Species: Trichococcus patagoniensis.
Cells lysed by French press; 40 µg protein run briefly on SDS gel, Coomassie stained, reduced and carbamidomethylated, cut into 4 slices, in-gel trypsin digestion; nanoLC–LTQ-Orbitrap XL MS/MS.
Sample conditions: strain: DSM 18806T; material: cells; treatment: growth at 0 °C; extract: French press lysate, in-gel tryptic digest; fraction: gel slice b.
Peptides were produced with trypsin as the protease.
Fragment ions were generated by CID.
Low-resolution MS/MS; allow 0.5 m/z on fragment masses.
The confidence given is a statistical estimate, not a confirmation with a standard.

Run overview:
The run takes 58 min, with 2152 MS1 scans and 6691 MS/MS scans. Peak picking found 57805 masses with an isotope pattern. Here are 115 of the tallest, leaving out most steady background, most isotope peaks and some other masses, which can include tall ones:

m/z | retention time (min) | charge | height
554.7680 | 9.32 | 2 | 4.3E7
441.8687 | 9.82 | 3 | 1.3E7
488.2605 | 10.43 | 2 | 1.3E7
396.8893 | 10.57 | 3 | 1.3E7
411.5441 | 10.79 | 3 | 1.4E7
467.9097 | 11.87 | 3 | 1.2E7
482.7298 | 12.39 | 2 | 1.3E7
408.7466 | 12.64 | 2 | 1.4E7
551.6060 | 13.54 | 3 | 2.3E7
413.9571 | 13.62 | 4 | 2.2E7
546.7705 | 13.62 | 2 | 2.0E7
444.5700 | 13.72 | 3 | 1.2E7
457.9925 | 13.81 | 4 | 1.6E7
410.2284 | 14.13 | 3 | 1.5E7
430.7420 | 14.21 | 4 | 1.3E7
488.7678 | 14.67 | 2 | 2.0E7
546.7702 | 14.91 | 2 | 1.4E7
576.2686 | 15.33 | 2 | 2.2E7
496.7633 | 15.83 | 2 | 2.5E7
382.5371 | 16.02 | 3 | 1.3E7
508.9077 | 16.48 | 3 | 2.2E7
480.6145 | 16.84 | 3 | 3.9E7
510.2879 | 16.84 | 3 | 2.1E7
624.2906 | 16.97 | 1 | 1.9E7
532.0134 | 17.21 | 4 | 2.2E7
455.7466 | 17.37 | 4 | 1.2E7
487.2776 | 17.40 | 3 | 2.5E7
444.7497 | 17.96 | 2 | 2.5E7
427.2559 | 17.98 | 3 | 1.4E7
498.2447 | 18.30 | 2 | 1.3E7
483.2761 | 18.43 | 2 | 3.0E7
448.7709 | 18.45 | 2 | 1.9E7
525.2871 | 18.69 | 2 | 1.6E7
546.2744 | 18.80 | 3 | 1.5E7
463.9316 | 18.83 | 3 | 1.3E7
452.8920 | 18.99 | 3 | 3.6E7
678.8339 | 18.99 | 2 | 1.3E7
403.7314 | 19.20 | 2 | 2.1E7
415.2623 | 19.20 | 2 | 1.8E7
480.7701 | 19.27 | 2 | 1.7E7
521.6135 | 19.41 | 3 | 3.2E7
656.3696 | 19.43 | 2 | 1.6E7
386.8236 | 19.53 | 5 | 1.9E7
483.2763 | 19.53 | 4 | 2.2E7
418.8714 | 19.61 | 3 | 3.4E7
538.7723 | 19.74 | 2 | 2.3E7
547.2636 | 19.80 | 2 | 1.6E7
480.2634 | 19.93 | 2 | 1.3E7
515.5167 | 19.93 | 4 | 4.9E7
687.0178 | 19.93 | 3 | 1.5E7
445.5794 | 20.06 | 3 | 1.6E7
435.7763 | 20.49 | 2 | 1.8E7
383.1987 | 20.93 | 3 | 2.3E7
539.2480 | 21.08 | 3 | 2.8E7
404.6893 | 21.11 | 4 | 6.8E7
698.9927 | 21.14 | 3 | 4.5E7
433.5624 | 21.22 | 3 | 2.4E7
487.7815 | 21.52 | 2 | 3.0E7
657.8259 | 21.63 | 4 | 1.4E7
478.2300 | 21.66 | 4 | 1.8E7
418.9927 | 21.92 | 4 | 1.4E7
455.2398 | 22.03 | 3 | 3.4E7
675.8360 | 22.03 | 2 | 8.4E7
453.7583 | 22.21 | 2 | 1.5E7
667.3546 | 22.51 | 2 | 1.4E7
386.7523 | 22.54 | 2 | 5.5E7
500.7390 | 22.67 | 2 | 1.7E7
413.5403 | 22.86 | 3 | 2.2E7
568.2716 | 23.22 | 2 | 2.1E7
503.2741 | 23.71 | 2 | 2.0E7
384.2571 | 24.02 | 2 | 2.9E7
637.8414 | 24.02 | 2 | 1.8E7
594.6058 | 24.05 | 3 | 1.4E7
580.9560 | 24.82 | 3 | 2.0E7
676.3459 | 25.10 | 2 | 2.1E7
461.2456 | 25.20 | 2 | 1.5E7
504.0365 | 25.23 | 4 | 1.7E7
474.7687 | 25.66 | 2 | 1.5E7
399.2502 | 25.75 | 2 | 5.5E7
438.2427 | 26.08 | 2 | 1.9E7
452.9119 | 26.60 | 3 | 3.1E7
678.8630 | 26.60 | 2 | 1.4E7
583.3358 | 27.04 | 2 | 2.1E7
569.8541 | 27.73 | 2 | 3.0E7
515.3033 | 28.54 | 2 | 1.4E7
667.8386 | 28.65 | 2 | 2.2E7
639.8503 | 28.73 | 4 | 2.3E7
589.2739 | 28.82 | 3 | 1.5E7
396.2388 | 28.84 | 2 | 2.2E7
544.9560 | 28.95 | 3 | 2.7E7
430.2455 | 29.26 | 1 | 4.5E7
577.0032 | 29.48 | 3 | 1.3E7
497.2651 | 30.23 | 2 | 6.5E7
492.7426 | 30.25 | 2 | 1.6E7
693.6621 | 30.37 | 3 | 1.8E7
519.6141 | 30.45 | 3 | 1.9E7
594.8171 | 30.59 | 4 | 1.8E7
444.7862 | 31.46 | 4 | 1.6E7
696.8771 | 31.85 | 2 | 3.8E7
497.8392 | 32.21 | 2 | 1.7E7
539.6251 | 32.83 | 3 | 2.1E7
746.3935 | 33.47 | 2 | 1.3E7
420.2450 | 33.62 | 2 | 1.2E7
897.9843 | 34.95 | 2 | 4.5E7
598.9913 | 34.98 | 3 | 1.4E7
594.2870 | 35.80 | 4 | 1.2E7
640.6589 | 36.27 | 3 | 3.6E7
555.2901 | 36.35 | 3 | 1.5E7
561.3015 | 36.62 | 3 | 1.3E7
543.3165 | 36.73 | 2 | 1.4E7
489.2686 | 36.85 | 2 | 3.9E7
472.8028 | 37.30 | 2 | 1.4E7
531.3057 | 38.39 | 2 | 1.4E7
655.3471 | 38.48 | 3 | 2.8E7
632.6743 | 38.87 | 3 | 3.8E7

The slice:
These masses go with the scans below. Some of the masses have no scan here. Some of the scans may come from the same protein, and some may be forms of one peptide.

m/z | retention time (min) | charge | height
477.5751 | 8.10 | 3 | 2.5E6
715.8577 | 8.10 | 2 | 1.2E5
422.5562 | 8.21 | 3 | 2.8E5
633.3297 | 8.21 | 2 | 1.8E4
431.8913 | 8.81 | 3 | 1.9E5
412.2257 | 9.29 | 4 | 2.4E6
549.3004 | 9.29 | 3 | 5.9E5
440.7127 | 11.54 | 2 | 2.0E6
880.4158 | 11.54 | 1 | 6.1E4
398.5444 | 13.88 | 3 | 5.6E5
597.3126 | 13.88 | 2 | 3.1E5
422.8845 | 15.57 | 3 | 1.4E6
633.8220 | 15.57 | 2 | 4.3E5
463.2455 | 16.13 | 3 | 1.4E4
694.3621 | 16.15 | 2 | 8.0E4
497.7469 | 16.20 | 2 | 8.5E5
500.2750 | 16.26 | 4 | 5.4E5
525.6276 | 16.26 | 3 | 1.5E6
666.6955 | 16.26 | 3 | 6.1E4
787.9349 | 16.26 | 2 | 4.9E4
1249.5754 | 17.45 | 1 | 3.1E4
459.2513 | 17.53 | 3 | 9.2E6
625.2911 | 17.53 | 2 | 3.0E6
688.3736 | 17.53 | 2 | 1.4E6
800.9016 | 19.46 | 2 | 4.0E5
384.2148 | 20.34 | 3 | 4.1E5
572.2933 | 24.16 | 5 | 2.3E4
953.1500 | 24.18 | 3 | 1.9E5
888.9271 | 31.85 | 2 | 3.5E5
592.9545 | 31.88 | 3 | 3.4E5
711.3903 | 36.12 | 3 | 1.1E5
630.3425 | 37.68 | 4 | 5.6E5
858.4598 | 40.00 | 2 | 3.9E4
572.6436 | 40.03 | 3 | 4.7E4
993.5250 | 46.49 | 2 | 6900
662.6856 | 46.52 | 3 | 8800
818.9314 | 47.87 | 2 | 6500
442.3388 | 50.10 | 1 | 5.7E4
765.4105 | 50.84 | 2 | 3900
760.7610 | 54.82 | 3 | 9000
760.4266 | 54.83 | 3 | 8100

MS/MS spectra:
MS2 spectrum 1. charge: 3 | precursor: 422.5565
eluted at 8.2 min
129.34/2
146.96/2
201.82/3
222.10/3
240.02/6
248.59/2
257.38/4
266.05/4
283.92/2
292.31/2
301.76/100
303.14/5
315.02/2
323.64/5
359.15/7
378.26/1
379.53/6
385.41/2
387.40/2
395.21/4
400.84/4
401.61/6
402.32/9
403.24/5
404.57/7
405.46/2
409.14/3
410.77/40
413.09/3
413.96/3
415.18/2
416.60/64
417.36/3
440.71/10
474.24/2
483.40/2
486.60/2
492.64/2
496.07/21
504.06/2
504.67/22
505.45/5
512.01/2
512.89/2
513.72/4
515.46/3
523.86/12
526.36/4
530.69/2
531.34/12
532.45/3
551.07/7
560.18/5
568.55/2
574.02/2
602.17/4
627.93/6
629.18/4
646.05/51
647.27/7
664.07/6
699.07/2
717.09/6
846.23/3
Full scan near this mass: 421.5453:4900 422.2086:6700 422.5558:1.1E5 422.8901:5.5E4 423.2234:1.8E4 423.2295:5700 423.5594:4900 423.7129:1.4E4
Candidate: EKQYDAEVRK
Probability: 0.99
Source protein: Flotillin (C8U37_10422, A0A2T5INH4)
Peak annotations:
| m/z | ion |
|---|---|
| 146.96 | y(1) |
| 301.76 | y(5)++ |
| 303.14 | y(2) |
| 402.32 | y(3) |
| 416.60 | precursor-H2O+++ |
| 440.71 | y(7)++ |
| 496.07 | y(8)-H2O++ or y(8)-NH3++ |
| 504.67 | y(8)++ |
| 531.34 | y(4) |
| 532.45 | y(4) iso1 |
| 602.17 | y(5) |

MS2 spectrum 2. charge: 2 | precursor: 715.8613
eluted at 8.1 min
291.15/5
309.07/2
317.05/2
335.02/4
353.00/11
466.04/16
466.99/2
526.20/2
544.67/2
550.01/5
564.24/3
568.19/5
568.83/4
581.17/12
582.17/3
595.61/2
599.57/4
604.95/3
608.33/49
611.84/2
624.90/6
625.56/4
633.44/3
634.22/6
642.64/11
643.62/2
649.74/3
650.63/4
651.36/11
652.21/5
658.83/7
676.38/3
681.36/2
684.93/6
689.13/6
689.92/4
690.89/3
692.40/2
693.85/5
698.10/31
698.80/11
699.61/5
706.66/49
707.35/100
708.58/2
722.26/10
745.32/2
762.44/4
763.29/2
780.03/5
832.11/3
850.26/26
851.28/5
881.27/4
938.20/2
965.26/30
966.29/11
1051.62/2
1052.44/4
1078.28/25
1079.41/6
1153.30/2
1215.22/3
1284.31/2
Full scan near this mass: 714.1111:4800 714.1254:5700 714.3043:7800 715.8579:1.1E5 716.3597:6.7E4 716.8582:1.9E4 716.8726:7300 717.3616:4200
Candidate: NTHIDKATGNTMK
Probability: 0.99
Source protein: Flotillin (C8U37_10422, A0A2T5INH4)
Peak annotations:
| m/z | ion |
|---|---|
| 335.02 | b(3)-H2O |
| 353.00 | b(3) |
| 466.04 | b(4) |
| 466.99 | b(4) iso1 |
| 550.01 | y(5) |
| 564.24 | b(5)-NH3 |
| 581.17 | b(5) |
| 582.17 | b(5) iso1 |
| 608.33 | y(11)++ |
| 642.64 | b(12)++ |
| 651.36 | y(6) |
| 652.21 | y(6) iso1 |
| 658.83 | y(12)++ |
| 706.66 | precursor-H2O++ |
| 722.26 | y(7) |
| 850.26 | y(8) |
| 851.28 | y(8) iso1 |
| 881.27 | b(8) |
| 938.20 | b(9) |
| 965.26 | y(9) |
| 966.29 | y(9) iso1 |
| 1052.44 | b(10) |
| 1078.28 | y(10) |
| 1079.41 | y(10) iso1 |
| 1153.30 | b(11) |
| 1284.31 | b(12) |

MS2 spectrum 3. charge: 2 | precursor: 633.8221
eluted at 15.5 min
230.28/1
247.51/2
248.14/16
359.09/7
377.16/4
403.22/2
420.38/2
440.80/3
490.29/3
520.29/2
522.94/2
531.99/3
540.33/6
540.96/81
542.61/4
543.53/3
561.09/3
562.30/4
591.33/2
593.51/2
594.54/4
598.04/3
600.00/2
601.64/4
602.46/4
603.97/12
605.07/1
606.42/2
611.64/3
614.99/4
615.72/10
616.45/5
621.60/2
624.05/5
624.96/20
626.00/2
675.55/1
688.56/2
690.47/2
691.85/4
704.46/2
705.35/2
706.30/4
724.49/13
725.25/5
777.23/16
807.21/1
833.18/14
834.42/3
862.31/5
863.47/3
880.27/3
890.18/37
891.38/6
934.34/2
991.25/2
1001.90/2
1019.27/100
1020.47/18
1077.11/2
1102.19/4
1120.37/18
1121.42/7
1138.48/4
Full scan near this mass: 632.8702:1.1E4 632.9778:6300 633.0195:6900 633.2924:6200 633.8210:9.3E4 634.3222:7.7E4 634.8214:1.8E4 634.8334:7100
Candidate: ADAERYAIETK
Probability: 0.99
Source protein: Flotillin (C8U37_10422, A0A2T5INH4)
Peak annotations:
| m/z | ion |
|---|---|
| 248.14 | y(2) |
| 377.16 | y(3) |
| 440.80 | y(7)++ |
| 490.29 | y(4) |
| 540.96 | y(9)++ |
| 624.96 | precursor-H2O++ |
| 724.49 | y(6) |
| 777.23 | b(7) |
| 880.27 | y(7) |
| 890.18 | b(8) |
| 1019.27 | b(9) |
| 1020.47 | b(9) iso1 |
| 1120.37 | b(10) |
| 1121.42 | b(10) iso1 |

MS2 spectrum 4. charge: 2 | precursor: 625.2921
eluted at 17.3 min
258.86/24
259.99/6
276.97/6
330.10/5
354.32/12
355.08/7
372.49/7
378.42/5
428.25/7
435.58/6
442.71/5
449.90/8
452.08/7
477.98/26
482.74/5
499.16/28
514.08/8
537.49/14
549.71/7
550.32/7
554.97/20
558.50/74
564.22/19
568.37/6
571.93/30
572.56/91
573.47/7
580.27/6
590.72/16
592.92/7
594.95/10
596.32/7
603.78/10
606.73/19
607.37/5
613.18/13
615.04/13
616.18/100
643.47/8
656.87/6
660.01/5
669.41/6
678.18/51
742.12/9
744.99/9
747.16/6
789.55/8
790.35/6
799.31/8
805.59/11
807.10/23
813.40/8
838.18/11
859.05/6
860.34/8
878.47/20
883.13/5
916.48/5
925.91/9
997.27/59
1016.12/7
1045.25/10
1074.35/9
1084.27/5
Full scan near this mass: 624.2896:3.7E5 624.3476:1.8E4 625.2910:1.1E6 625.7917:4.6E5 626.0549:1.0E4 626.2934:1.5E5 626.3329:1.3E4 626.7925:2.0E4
Candidate: AGNEAEPEKAFS
Probability: 0.99
Source protein: Flotillin (C8U37_10422, A0A2T5INH4)
Peak annotations:
| m/z | ion |
|---|---|
| 452.08 | y(4) |
| 499.16 | b(10)++ |
| 554.97 | b(6)-NH3 |
| 571.93 | b(6) |
| 572.56 | b(11)++ |
| 616.18 | precursor-H2O++ |
| 678.18 | y(6) |
| 807.10 | y(7) |
| 860.34 | y(8)-H2O |
| 878.47 | y(8) |
| 997.27 | b(10) |

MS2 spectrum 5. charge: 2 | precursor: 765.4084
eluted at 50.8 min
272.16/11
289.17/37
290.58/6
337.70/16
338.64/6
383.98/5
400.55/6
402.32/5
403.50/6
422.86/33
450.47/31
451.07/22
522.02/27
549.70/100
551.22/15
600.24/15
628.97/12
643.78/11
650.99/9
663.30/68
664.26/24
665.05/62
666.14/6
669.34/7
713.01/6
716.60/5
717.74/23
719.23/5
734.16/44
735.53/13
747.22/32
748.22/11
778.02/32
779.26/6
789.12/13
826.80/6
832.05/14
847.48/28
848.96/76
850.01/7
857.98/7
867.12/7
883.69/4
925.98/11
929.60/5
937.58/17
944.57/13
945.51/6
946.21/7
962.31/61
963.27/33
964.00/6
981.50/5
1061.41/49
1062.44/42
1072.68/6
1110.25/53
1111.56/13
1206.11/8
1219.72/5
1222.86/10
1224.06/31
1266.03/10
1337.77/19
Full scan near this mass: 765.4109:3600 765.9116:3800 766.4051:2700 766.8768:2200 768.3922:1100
Candidate: EPEIVDLANFLNR
Probability: 0.99
Source protein: UDP-N-acetylglucosamine 1-carboxyvinyltransferase (murA, A0A2T5IN66)
Peak annotations:
| m/z | ion |
|---|---|
| 272.16 | y(2)-NH3 |
| 289.17 | y(2) |
| 402.32 | y(3) |
| 451.07 | b(4)-H2O |
| 551.22 | b(5)-NH3 |
| 663.30 | y(5) |
| 664.26 | y(5) iso1 |
| 734.16 | y(6) |
| 847.48 | y(7) |
| 944.57 | y(8)-H2O |
| 962.31 | y(8) |
| 963.27 | y(8) iso1 |
| 981.50 | b(9) |
| 1061.41 | y(9) |
| 1111.56 | b(10)-NH3 |
| 1337.77 | b(12)-H2O |

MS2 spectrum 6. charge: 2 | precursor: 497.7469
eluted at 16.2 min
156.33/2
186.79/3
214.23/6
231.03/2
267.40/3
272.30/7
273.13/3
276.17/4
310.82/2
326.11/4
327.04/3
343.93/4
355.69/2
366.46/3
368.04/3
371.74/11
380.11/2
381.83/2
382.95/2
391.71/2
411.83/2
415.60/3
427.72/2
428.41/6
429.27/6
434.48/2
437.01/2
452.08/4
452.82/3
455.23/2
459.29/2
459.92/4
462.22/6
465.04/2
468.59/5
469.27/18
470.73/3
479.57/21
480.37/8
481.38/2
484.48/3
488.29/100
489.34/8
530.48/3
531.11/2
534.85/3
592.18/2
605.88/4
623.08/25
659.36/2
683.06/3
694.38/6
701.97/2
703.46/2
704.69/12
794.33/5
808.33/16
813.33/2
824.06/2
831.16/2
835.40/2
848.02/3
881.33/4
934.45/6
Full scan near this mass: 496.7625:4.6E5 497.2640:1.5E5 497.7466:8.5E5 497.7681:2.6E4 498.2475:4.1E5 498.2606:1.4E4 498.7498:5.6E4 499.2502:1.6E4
Candidate: ADNAYALEK
Probability: 0.99
Source protein: Flotillin (C8U37_10422, A0A2T5INH4)
Peak annotations:
| m/z | ion |
|---|---|
| 186.79 | b(2) |
| 343.93 | a(4) |
| 371.74 | b(4) |
| 459.92 | y(4) |
| 488.29 | precursor-H2O++ |
| 534.85 | b(5) |
| 605.88 | b(6) |
| 623.08 | y(5) |
| 808.33 | y(7) |
| 831.16 | b(8)-NH3 |
| 848.02 | b(8) |

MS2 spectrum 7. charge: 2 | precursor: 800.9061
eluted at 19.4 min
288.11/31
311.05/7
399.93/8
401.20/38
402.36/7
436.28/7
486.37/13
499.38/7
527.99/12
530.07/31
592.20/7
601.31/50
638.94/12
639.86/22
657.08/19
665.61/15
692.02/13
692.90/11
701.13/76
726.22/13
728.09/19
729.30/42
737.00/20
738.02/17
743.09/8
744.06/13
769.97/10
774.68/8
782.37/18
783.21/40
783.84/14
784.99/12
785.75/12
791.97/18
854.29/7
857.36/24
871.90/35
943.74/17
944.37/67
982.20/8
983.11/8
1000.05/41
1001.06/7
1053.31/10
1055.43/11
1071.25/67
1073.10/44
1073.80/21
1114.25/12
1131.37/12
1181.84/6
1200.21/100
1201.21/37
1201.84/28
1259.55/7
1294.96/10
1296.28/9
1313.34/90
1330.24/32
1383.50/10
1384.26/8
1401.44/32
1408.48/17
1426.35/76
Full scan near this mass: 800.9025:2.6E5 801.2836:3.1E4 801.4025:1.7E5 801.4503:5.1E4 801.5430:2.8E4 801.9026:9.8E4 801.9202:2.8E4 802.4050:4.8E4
Candidate: AQAEQESQQAEILR
Probability: 0.99
Source protein: Flotillin (C8U37_10422, A0A2T5INH4)
Peak annotations:
| m/z | ion |
|---|---|
| 288.11 | y(2) |
| 399.93 | b(4) |
| 401.20 | y(3) |
| 402.36 | y(3) iso1 |
| 527.99 | b(5) |
| 530.07 | y(4) |
| 592.20 | y(10)-H2O++ |
| 601.31 | y(5) or y(10)++ |
| 638.94 | b(6)-H2O |
| 639.86 | b(6)-NH3 |
| 657.08 | b(6) |
| 665.61 | y(11)++ |
| 701.13 | y(12)++ |
| 726.22 | b(7)-H2O |
| 729.30 | y(6) |
| 744.06 | b(7) |
| 791.97 | precursor-H2O++ |
| 854.29 | b(8)-H2O |
| 857.36 | y(7) |
| 871.90 | b(8) |
| 944.37 | y(8) |
| 982.20 | b(9)-H2O |
| 1000.05 | b(9) |
| 1001.06 | b(9) iso1 |
| 1053.31 | b(10)-H2O |
| 1071.25 | b(10) |
| 1073.10 | y(9) |
| 1200.21 | b(11) |
| 1296.28 | b(12)-NH3 |
| 1313.34 | b(12) |
| 1330.24 | y(11) |
| 1383.50 | y(12)-H2O |
| 1401.44 | y(12) |
| 1408.48 | b(13)-H2O |
| 1426.35 | b(13) |

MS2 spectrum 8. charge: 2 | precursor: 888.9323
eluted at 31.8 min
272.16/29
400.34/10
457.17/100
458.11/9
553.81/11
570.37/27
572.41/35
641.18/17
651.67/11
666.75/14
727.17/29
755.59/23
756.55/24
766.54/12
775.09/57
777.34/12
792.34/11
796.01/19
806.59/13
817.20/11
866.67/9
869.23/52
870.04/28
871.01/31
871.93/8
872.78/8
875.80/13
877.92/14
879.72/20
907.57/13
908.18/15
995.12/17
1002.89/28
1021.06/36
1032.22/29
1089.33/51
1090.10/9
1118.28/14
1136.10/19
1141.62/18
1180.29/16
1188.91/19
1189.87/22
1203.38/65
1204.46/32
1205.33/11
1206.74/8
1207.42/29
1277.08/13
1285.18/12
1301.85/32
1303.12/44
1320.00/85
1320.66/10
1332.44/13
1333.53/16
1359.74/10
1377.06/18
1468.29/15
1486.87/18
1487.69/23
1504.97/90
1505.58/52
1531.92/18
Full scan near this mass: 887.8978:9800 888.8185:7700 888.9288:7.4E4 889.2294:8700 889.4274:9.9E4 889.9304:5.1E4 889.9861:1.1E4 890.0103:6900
Candidate: EVTDENGYLDALGQPR
Probability: 0.99
Source protein: Flotillin (C8U37_10422, A0A2T5INH4)
Peak annotations:
| m/z | ion |
|---|---|
| 272.16 | y(2) |
| 400.34 | y(3) |
| 457.17 | y(4) |
| 458.11 | y(4) iso1 |
| 570.37 | y(5) |
| 641.18 | y(6) |
| 666.75 | y(12)++ |
| 727.17 | b(7)-H2O |
| 756.55 | y(7) |
| 775.09 | y(14)++ |
| 869.23 | y(8) |
| 870.04 | y(8) iso1 |
| 879.72 | precursor-H2O++ |
| 908.18 | b(8) |
| 1032.22 | y(9) |
| 1089.33 | y(10) |
| 1118.28 | b(10)-H2O |
| 1203.38 | y(11) |
| 1204.46 | y(11) iso1 |
| 1207.42 | b(11) |
| 1320.66 | b(12) |
| 1332.44 | y(12) |
| 1487.69 | b(14)-H2O |
| 1505.58 | b(14) |

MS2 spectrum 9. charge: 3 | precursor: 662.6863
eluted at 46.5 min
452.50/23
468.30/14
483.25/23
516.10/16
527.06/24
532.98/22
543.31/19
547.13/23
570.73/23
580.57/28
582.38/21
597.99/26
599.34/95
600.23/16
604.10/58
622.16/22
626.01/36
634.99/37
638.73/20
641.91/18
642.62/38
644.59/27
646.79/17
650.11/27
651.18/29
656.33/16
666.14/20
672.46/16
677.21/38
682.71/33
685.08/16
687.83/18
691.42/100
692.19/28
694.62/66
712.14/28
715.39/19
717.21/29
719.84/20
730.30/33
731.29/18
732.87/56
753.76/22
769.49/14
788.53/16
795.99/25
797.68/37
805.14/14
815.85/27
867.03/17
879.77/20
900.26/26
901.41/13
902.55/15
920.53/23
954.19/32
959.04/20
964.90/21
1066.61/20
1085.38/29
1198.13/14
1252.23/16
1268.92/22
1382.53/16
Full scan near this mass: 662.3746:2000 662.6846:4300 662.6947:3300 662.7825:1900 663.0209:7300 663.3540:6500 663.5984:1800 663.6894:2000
Candidate: ELNGLAESASILAIGEAEAK
Probability: 0.90
Source protein: Flotillin (C8U37_10422, A0A2T5INH4)
Peak annotations:
| m/z | ion |
|---|---|
| 527.06 | b(5) |
| 543.31 | b(11)++ |
| 547.13 | y(5) |
| 597.99 | b(6) |
| 604.10 | y(6) |
| 634.99 | b(13)++ |
| 682.71 | b(14)-H2O++ |
| 694.62 | y(14)++ |
| 717.21 | y(7) |
| 730.30 | y(15)++ |
| 1085.38 | b(11) |
| 1382.53 | b(14) |

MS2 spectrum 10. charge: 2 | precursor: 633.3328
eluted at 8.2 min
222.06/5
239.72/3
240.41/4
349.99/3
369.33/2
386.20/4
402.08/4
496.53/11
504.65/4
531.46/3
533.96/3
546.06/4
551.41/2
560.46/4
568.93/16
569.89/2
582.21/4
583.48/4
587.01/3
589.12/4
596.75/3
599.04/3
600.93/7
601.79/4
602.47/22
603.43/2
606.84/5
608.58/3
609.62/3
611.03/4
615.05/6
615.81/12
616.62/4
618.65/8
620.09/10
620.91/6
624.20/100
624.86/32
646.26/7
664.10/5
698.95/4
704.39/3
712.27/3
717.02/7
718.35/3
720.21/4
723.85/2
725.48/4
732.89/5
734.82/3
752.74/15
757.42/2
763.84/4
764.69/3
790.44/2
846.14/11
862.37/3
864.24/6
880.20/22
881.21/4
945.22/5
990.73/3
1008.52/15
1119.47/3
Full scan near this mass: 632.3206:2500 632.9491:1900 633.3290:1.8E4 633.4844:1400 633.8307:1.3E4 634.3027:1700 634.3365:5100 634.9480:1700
Candidate: EKQYDAEVRK
Probability: 0.99
Source protein: Flotillin (C8U37_10422, A0A2T5INH4)
Peak annotations:
| m/z | ion |
|---|---|
| 386.20 | b(3) |
| 402.08 | y(3) |
| 568.93 | y(9)++ |
| 602.47 | y(5) |
| 603.43 | y(5) iso1 |
| 624.20 | precursor-H2O++ |
| 646.26 | b(5)-H2O |
| 664.10 | b(5) |
| 846.14 | b(7)-H2O |
| 862.37 | y(7)-H2O |
| 864.24 | b(7) |
| 880.20 | y(7) |
| 881.21 | y(7) iso1 |
| 945.22 | b(8)-H2O |
| 1008.52 | y(8) |

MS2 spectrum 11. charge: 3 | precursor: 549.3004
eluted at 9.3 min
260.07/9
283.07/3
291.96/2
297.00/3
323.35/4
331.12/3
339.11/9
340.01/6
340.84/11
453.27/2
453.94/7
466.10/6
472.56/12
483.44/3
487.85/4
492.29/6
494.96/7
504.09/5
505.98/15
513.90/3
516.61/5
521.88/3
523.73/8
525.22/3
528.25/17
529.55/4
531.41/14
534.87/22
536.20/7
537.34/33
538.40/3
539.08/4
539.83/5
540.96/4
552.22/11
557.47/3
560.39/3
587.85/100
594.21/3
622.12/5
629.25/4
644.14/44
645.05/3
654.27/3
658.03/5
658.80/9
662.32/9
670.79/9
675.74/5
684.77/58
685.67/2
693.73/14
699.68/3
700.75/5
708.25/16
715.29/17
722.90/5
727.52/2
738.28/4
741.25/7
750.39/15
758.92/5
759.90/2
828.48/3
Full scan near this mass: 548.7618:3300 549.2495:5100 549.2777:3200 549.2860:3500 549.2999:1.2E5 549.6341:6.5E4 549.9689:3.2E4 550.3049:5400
Candidate: ETQIAESNKQKELK
Probability: 0.99
Source protein: Flotillin (C8U37_10422, A0A2T5INH4)
Peak annotations:
| m/z | ion |
|---|---|
| 260.07 | y(2) |
| 331.12 | a(3) |
| 552.22 | y(9)++ |
| 587.85 | y(10)++ |
| 644.14 | y(11)++ |
| 684.77 | b(12)-H2O++ |
| 693.73 | b(12)++ |
| 708.25 | y(12)++ |

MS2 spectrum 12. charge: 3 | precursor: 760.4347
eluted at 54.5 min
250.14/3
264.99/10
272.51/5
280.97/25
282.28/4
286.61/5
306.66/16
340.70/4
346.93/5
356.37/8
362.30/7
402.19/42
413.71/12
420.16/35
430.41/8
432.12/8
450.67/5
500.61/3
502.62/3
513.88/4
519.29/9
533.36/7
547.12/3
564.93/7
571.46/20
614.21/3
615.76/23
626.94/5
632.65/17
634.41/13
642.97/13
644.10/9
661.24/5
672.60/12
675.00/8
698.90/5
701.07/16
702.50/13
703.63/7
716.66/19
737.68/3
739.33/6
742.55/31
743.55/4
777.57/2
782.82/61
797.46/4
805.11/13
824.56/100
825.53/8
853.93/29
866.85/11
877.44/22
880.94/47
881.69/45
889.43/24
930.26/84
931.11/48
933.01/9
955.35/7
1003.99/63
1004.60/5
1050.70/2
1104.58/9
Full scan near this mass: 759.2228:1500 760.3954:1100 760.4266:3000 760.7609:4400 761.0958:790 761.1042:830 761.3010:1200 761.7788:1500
Candidate: GGGTFVIPVFQTAKELSLLSSK
Probability: 0.90
Source protein: Flotillin (C8U37_10422, A0A2T5INH4)
Peak annotations:
| m/z | ion |
|---|---|
| 402.19 | b(5)-H2O |
| 420.16 | b(5) |
| 519.29 | b(6) |
| 634.41 | y(6) |
| 702.50 | b(14)++ |
| 824.56 | y(15)++ |
| 866.85 | b(17)++ |
| 880.94 | y(16)++ |
| 930.26 | y(17)++ |
| 1003.99 | y(18)++ |
| 1004.60 | y(9) |

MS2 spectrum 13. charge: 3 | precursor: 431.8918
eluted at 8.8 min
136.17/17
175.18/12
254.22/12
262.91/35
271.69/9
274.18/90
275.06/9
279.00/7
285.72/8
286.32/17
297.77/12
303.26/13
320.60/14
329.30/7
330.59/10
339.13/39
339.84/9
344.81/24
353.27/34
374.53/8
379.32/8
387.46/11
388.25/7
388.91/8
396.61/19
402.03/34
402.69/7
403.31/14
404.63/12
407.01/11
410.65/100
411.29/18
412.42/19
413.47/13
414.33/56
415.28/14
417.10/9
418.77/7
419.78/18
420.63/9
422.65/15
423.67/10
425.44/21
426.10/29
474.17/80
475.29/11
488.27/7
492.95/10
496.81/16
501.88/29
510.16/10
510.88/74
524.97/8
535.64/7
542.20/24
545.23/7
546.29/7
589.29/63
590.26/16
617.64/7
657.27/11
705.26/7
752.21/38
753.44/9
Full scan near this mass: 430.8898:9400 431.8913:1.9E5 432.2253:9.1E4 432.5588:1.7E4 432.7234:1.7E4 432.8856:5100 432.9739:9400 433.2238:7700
Candidate: REKQYDAEVR
Probability: 0.99
Source protein: Flotillin (C8U37_10422, A0A2T5INH4)
Peak annotations:
| m/z | ion |
|---|---|
| 136.17 | imm Y |
| 175.18 | y(1) |
| 271.69 | b(4)++ |
| 274.18 | y(2) |
| 286.32 | b(2) or y(5)-H2O++ |
| 353.27 | b(5)++ |
| 403.31 | y(3) |
| 410.65 | b(6)++ |
| 414.33 | b(3) |
| 415.28 | b(3) iso1 |
| 426.10 | precursor-H2O+++ |
| 474.17 | y(4) |
| 475.29 | y(4) iso1 |
| 501.88 | b(8)-H2O++ |
| 510.88 | b(8)++ |
| 542.20 | b(4) |
| 589.29 | y(5) |
| 590.26 | y(5) iso1 |
| 705.26 | b(5) |
| 752.21 | y(6) |

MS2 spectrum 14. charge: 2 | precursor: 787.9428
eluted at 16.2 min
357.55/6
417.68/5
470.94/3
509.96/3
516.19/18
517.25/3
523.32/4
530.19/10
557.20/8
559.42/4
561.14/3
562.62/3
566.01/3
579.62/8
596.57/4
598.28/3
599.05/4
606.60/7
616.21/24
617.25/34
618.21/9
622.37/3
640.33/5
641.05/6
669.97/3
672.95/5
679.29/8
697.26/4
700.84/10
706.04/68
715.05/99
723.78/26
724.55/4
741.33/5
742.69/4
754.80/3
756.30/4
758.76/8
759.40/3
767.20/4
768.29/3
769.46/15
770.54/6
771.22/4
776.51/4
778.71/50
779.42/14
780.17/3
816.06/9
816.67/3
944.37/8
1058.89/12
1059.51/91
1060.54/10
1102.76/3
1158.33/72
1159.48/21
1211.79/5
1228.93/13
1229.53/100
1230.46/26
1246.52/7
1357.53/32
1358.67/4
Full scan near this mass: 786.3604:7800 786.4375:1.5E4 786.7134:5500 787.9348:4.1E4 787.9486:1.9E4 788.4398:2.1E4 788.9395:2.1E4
Candidate: LAAFRQEQDVAKAK
Probability: 0.99
Source protein: Flotillin (C8U37_10422, A0A2T5INH4)
Peak annotations:
| m/z | ion |
|---|---|
| 516.19 | y(5) |
| 517.25 | y(5) iso1 |
| 530.19 | b(9)++ |
| 715.05 | b(13)++ |
| 741.33 | y(7)-H2O |
| 759.40 | y(7) |
| 778.71 | precursor-H2O++ |
| 816.06 | b(7) |
| 944.37 | b(8) |
| 1059.51 | b(9) |
| 1060.54 | b(9) iso1 |
| 1158.33 | b(10) |
| 1159.48 | b(10) iso1 |
| 1229.53 | b(11) |
| 1230.46 | b(11) iso1 |
| 1357.53 | b(12) |
| 1358.67 | b(12) iso1 |

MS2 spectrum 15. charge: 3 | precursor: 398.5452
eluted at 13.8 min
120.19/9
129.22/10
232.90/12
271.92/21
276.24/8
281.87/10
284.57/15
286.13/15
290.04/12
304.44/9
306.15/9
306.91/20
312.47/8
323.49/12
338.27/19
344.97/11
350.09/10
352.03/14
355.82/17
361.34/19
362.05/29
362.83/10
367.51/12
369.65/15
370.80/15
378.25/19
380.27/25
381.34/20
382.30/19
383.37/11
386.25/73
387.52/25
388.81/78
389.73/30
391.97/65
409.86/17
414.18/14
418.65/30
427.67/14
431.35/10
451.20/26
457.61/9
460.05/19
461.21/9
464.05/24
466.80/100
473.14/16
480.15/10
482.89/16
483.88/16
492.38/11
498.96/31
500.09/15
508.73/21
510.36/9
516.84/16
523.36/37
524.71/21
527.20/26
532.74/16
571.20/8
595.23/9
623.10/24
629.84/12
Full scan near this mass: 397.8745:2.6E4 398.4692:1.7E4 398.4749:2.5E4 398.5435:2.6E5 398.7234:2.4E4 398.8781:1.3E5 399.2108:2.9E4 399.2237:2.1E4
Relative to scan 6, this peptide measures about 199.13 Da heavier. The peaks in common include scan 6's y(4) and y(5). Shifted by that mass: scan 6's b(2) to 386.25 (b(4) here), b(4) to 571.20 (b(6) here).
Candidate: AKADNAYALEK
Probability: 0.95
Source protein: Flotillin (C8U37_10422, A0A2T5INH4)
Peak annotations:
| m/z | ion |
|---|---|
| 286.13 | b(6)++ |
| 367.51 | b(7)++ |
| 386.25 | b(4) |
| 388.81 | y(3) |
| 460.05 | y(4) |
| 571.20 | b(6) |
| 623.10 | y(5) |

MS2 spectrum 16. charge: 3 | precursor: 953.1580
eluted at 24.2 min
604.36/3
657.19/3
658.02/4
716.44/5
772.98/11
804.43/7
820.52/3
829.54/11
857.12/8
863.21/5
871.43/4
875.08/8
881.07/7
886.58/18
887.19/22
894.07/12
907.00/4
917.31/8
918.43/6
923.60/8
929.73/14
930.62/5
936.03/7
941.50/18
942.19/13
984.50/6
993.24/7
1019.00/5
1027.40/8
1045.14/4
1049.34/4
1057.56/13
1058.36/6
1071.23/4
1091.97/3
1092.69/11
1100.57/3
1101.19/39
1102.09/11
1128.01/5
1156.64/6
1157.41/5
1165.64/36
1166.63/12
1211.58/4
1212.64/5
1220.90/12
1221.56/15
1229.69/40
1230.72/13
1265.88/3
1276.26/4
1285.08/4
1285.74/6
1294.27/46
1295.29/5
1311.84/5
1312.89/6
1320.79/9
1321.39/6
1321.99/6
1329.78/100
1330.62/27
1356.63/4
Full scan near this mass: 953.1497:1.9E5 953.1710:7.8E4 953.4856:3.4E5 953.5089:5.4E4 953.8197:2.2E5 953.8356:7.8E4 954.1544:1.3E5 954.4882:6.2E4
Candidate: AQAEQESQQAEILRETQIAESNKQK
Probability: 0.99
Source protein: Flotillin (C8U37_10422, A0A2T5INH4)
Peak annotations:
| m/z | ion |
|---|---|
| 604.36 | y(5) |
| 772.98 | y(13)++ |
| 804.43 | y(7) |
| 829.54 | y(14)++ |
| 887.19 | y(23)+++ |
| 894.07 | y(15)++ |
| 907.00 | b(16)++ |
| 917.31 | y(8) |
| 918.43 | y(8) iso1 |
| 929.73 | y(16)++ or y(24)+++ |
| 1027.40 | b(18)++ or y(9)-H2O |
| 1057.56 | y(18)++ |
| 1101.19 | y(19)++ |
| 1165.64 | y(20)++ |
| 1229.69 | y(21)++ |
| 1294.27 | y(22)++ |
| 1320.79 | y(23)-H2O++ |
| 1329.78 | y(23)++ |

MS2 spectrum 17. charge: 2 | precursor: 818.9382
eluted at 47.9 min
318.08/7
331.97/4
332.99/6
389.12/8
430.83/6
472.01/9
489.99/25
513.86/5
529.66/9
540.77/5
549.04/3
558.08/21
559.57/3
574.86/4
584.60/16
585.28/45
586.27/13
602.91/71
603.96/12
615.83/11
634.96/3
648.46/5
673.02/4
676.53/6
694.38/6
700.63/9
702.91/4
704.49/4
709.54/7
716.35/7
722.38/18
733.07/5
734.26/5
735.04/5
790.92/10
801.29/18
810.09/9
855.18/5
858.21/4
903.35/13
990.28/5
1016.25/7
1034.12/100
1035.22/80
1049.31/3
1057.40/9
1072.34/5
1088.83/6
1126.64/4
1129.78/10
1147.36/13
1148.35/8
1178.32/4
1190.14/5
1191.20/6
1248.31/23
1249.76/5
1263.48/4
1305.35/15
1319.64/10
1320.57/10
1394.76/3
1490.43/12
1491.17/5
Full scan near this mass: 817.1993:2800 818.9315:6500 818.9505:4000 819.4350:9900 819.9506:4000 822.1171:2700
Candidate: GFIATLPFELTDGQK
Probability: 0.99
Source protein: ATP-dependent DNA helicase RecG (C8U37_12627, A0A2T5IAG6)
Peak annotations:
| m/z | ion |
|---|---|
| 331.97 | y(3) |
| 472.01 | b(5)-H2O |
| 489.99 | b(5) |
| 602.91 | b(6) |
| 603.96 | b(6) iso1 |
| 1016.25 | y(9)-H2O |
| 1034.12 | y(9) |
| 1035.22 | y(9) iso1 |
| 1147.36 | y(10) |
| 1148.35 | y(10) iso1 |
| 1248.31 | y(11) |
| 1305.35 | b(12) |
| 1490.43 | b(14) |

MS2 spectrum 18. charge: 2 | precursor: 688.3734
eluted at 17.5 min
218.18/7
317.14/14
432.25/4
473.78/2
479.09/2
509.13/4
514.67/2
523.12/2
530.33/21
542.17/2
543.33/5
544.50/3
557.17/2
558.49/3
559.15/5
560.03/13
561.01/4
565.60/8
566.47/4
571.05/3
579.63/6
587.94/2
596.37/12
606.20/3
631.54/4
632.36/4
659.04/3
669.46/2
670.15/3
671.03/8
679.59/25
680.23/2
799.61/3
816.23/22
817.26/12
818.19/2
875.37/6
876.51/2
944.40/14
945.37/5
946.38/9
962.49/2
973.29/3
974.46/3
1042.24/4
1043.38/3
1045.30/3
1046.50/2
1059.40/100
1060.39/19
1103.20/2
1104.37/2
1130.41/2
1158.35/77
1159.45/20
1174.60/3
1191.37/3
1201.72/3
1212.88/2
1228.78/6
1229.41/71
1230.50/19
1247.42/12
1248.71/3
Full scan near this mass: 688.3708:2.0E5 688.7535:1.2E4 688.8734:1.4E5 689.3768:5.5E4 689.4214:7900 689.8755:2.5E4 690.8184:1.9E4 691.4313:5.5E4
Compared with scan 14, the neutral mass is about 199.14 Da lighter. The peaks in common include that scan's b(7), b(8), b(9), b(9)++, b(10) and b(11). Moved by the same mass: scan 14's y(5) to 317.14 (y(3) here), y(7) to 560.03 (y(5) here).
Candidate: LAAFRQEQDVAK
Probability: 0.99
Source protein: Flotillin (C8U37_10422, A0A2T5INH4)
Peak annotations:
| m/z | ion |
|---|---|
| 218.18 | y(2) |
| 317.14 | y(3) |
| 432.25 | y(4) |
| 530.33 | b(9)++ |
| 559.15 | b(5) |
| 560.03 | y(5) |
| 561.01 | y(5) iso1 |
| 596.37 | y(10)++ |
| 670.15 | b(6)-NH3 |
| 671.03 | y(6)-H2O |
| 816.23 | b(7) |
| 944.40 | b(8) |
| 945.37 | b(8) iso1 |
| 973.29 | y(8) |
| 1042.24 | b(9)-NH3 |
| 1043.38 | b(9)-NH3 iso1 |
| 1059.40 | b(9) |
| 1060.39 | b(9) iso1 |
| 1130.41 | a(10) |
| 1158.35 | b(10) |
| 1159.45 | b(10) iso1 |
| 1191.37 | y(10) |
| 1229.41 | b(11) |
| 1230.50 | b(11) iso1 |

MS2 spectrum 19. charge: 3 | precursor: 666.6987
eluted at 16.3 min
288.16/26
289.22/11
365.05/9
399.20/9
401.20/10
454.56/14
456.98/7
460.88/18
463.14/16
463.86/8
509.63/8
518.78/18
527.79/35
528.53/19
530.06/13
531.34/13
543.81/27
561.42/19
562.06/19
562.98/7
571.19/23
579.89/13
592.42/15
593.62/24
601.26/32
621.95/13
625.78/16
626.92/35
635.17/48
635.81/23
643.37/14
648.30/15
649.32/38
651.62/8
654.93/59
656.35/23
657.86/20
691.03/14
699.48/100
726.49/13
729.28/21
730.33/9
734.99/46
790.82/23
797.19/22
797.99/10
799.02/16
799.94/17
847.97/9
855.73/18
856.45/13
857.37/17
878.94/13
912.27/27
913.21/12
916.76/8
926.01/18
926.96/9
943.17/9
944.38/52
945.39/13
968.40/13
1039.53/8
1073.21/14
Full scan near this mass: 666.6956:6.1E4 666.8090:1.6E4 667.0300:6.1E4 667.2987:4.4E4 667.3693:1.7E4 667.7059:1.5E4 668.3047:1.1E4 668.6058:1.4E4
Relative to scan 7, this peptide measures about 397.28 Da heavier. Recurring here: scan 7's y(2), y(3), y(6), y(7) and y(8).
Candidate: IKRAQAEQESQQAEILR
Probability: 0.99
Source protein: Flotillin (C8U37_10422, A0A2T5INH4)
Peak annotations:
| m/z | ion |
|---|---|
| 288.16 | y(2) |
| 399.20 | b(7)++ |
| 401.20 | y(3) |
| 463.14 | b(8)++ |
| 518.78 | b(9)-H2O++ |
| 527.79 | b(9)++ |
| 571.19 | b(10)++ or b(15)+++ |
| 601.26 | y(5) |
| 635.17 | b(11)++ |
| 699.48 | b(12)++ |
| 729.28 | y(6) |
| 730.33 | y(6) iso1 |
| 734.99 | b(13)++ |
| 855.73 | b(15)++ |
| 857.37 | y(7) |
| 878.94 | y(15)++ |
| 912.27 | b(16)++ |
| 943.17 | y(16)++ |
| 944.38 | y(8) |
| 945.39 | y(8) iso1 |

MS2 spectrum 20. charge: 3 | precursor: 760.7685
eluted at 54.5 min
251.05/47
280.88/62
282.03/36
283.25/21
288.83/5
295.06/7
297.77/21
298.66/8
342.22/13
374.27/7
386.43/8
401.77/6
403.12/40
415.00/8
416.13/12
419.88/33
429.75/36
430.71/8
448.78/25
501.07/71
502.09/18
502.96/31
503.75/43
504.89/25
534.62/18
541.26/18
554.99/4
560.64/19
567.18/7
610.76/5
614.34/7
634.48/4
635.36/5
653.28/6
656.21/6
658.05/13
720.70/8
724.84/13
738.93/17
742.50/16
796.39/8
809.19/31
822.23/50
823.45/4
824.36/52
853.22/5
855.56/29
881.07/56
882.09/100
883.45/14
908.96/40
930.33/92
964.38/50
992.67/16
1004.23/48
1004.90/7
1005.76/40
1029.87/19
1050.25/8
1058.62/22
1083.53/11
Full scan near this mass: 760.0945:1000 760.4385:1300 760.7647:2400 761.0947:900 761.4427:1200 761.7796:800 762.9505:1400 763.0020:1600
Candidate: GGGTFVIPVFQTAKELSLLSSK isolated at M+1
Probability: 0.90
Source protein: Flotillin (C8U37_10422, A0A2T5INH4)
Peak annotations:
| m/z | ion |
|---|---|
| 374.27 | y(7)++ |
| 416.13 | y(4)-H2O |
| 502.96 | y(9)++ |
| 614.34 | b(7)-H2O |
| 634.48 | y(6) |
| 824.36 | y(15)++ |
| 881.07 | y(16)++ |
| 930.33 | y(17)++ |
| 1004.23 | y(18)++ |
| 1083.53 | y(20)++ |

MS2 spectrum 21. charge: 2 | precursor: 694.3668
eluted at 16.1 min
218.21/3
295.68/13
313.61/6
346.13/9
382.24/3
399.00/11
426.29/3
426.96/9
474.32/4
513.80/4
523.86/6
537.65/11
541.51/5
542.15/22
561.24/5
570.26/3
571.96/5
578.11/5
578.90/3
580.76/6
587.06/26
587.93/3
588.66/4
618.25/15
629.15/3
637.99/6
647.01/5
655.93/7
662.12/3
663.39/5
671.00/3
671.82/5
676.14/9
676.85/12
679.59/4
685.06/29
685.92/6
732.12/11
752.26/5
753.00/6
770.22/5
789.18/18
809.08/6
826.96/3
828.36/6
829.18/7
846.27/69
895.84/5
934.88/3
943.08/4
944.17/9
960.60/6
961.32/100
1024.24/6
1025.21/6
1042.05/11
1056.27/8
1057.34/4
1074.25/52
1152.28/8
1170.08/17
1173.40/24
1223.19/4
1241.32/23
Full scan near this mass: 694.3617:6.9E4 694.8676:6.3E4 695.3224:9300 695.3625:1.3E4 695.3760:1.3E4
Candidate: ITVIDGGNGSQGAAK
Probability: 0.99
Source protein: Flotillin (C8U37_10422, A0A2T5INH4)
Peak annotations:
| m/z | ion |
|---|---|
| 346.13 | y(4) |
| 399.00 | a(4) |
| 426.96 | b(4) |
| 537.65 | y(12)++ |
| 542.15 | b(5) |
| 561.24 | y(6) |
| 587.06 | y(13)++ |
| 618.25 | y(7) |
| 685.06 | precursor-H2O++ |
| 732.12 | y(8) |
| 752.26 | b(8)-H2O |
| 770.22 | b(8) |
| 789.18 | y(9) |
| 809.08 | b(9)-H2O |
| 829.18 | y(10)-NH3 |
| 846.27 | y(10) |
| 943.08 | y(11)-H2O |
| 944.17 | y(11)-NH3 |
| 961.32 | y(11) |
| 1024.24 | b(11)-H2O |
| 1056.27 | y(12)-H2O |
| 1074.25 | y(12) |
| 1152.28 | b(13)-H2O |
| 1173.40 | y(13) |
| 1241.32 | b(14) |

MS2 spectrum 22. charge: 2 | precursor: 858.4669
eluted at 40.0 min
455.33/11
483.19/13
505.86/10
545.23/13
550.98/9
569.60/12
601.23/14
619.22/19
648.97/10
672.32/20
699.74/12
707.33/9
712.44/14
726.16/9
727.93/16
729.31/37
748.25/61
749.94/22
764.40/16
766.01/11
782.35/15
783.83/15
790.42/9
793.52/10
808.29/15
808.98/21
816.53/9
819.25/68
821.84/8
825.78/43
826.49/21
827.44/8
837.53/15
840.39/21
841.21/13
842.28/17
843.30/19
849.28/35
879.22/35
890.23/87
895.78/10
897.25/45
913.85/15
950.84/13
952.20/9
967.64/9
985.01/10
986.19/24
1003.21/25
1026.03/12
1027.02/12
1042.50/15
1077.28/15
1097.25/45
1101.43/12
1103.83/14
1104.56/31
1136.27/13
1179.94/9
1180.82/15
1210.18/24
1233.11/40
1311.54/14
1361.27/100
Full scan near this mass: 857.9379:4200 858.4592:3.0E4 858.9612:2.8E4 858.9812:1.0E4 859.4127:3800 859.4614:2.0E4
Candidate: LGAIQETLAAEITEEK
Probability: 0.99
Source protein: Flotillin (C8U37_10422, A0A2T5INH4)
Peak annotations:
| m/z | ion |
|---|---|
| 483.19 | b(5) |
| 505.86 | y(4) |
| 619.22 | y(5) |
| 748.25 | y(6) |
| 808.29 | b(8)-H2O |
| 819.25 | y(7) |
| 849.28 | precursor-H2O++ |
| 879.22 | b(9)-H2O |
| 890.23 | y(8) |
| 897.25 | b(9) |
| 1003.21 | y(9) |
| 1097.25 | b(11) |
| 1104.56 | y(10) |
| 1311.54 | b(13) |
| 1361.27 | y(12) |

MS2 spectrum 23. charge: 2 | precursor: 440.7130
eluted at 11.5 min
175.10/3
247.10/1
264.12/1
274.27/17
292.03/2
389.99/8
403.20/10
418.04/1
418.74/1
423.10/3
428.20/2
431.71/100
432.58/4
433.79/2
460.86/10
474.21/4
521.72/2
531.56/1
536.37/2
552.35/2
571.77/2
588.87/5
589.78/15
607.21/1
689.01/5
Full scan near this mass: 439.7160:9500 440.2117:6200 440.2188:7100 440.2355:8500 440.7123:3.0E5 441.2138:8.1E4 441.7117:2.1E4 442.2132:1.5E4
Compared with scan 13, the neutral mass is about 413.24 Da lighter. Shared peaks include that scan's y(1), y(2), y(3) and y(4).
Candidate: QYDAEVR
Probability: 0.99
Source protein: Flotillin (C8U37_10422, A0A2T5INH4)
Peak annotations:
| m/z | ion |
|---|---|
| 175.10 | y(1) |
| 274.27 | y(2) |
| 389.99 | b(3)-NH3 |
| 403.20 | y(3) |
| 431.71 | precursor-H2O++ |
| 474.21 | y(4) |

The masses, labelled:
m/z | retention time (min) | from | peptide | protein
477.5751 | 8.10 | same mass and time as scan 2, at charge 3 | NTHIDKATGNTMK | Flotillin (A0A2T5INH4)
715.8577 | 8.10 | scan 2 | NTHIDKATGNTMK | Flotillin (A0A2T5INH4)
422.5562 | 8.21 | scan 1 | EKQYDAEVRK | Flotillin (A0A2T5INH4)
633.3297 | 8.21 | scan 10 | EKQYDAEVRK | Flotillin (A0A2T5INH4)
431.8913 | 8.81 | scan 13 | REKQYDAEVR | Flotillin (A0A2T5INH4)
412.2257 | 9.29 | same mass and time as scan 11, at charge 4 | ETQIAESNKQKELK | Flotillin (A0A2T5INH4)
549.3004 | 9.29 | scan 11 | ETQIAESNKQKELK | Flotillin (A0A2T5INH4)
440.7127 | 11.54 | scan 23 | QYDAEVR | Flotillin (A0A2T5INH4)
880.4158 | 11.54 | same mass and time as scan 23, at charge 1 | QYDAEVR | Flotillin (A0A2T5INH4)
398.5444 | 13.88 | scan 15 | AKADNAYALEK | Flotillin (A0A2T5INH4)
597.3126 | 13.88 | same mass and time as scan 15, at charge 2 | AKADNAYALEK | Flotillin (A0A2T5INH4)
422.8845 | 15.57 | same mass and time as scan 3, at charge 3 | ADAERYAIETK | Flotillin (A0A2T5INH4)
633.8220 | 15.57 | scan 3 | ADAERYAIETK | Flotillin (A0A2T5INH4)
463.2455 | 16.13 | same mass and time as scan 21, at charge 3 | ITVIDGGNGSQGAAK | Flotillin (A0A2T5INH4)
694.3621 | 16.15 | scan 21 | ITVIDGGNGSQGAAK | Flotillin (A0A2T5INH4)
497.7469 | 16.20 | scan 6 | ADNAYALEK | Flotillin (A0A2T5INH4)
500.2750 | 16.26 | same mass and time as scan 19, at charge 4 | IKRAQAEQESQQAEILR | Flotillin (A0A2T5INH4)
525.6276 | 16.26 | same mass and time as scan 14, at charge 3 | LAAFRQEQDVAKAK | Flotillin (A0A2T5INH4)
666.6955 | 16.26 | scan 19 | IKRAQAEQESQQAEILR | Flotillin (A0A2T5INH4)
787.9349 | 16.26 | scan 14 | LAAFRQEQDVAKAK | Flotillin (A0A2T5INH4)
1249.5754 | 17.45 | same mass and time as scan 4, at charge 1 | AGNEAEPEKAFS | Flotillin (A0A2T5INH4)
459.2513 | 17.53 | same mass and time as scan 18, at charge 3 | LAAFRQEQDVAK | Flotillin (A0A2T5INH4)
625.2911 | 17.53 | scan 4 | AGNEAEPEKAFS | Flotillin (A0A2T5INH4)
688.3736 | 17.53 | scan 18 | LAAFRQEQDVAK | Flotillin (A0A2T5INH4)
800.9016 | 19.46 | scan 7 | AQAEQESQQAEILR | Flotillin (A0A2T5INH4)
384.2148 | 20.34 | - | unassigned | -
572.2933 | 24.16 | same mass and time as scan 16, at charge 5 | AQAEQESQQAEILRETQIAESNKQK | Flotillin (A0A2T5INH4)
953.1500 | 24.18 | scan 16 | AQAEQESQQAEILRETQIAESNKQK | Flotillin (A0A2T5INH4)
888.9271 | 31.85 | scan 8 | EVTDENGYLDALGQPR | Flotillin (A0A2T5INH4)
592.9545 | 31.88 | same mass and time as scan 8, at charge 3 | EVTDENGYLDALGQPR | Flotillin (A0A2T5INH4)
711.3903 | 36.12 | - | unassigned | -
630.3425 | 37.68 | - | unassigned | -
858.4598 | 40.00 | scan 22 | LGAIQETLAAEITEEK | Flotillin (A0A2T5INH4)
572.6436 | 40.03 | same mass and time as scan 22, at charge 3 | LGAIQETLAAEITEEK | Flotillin (A0A2T5INH4)
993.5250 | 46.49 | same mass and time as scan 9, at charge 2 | ELNGLAESASILAIGEAEAK | Flotillin (A0A2T5INH4)
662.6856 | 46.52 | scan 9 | ELNGLAESASILAIGEAEAK | Flotillin (A0A2T5INH4)
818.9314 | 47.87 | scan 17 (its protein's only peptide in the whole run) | GFIATLPFELTDGQK | ATP-dependent DNA helicase RecG (A0A2T5IAG6) (rests on one peptide)
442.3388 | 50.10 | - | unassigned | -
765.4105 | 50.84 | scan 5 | EPEIVDLANFLNR | murA
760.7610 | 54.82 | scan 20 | GGGTFVIPVFQTAKELSLLSSK isolated at M+1 | Flotillin (A0A2T5INH4)
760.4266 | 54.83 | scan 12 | GGGTFVIPVFQTAKELSLLSSK | Flotillin (A0A2T5INH4)

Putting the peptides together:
- Scans 1, 2, 3, 4, 6, 7, 8, 9, 10, 11, 12, 13, 14, 15, 16, 18, 19, 20, 21, 22 and 23: 19 peptides of Flotillin (C8U37_10422, A0A2T5INH4). These scans cover residues 49-61, 65-86, 191-206, 227-280, 313-323, 325-335, 355-374, 416-430, 471-486 and 492-503 of its 503 residues.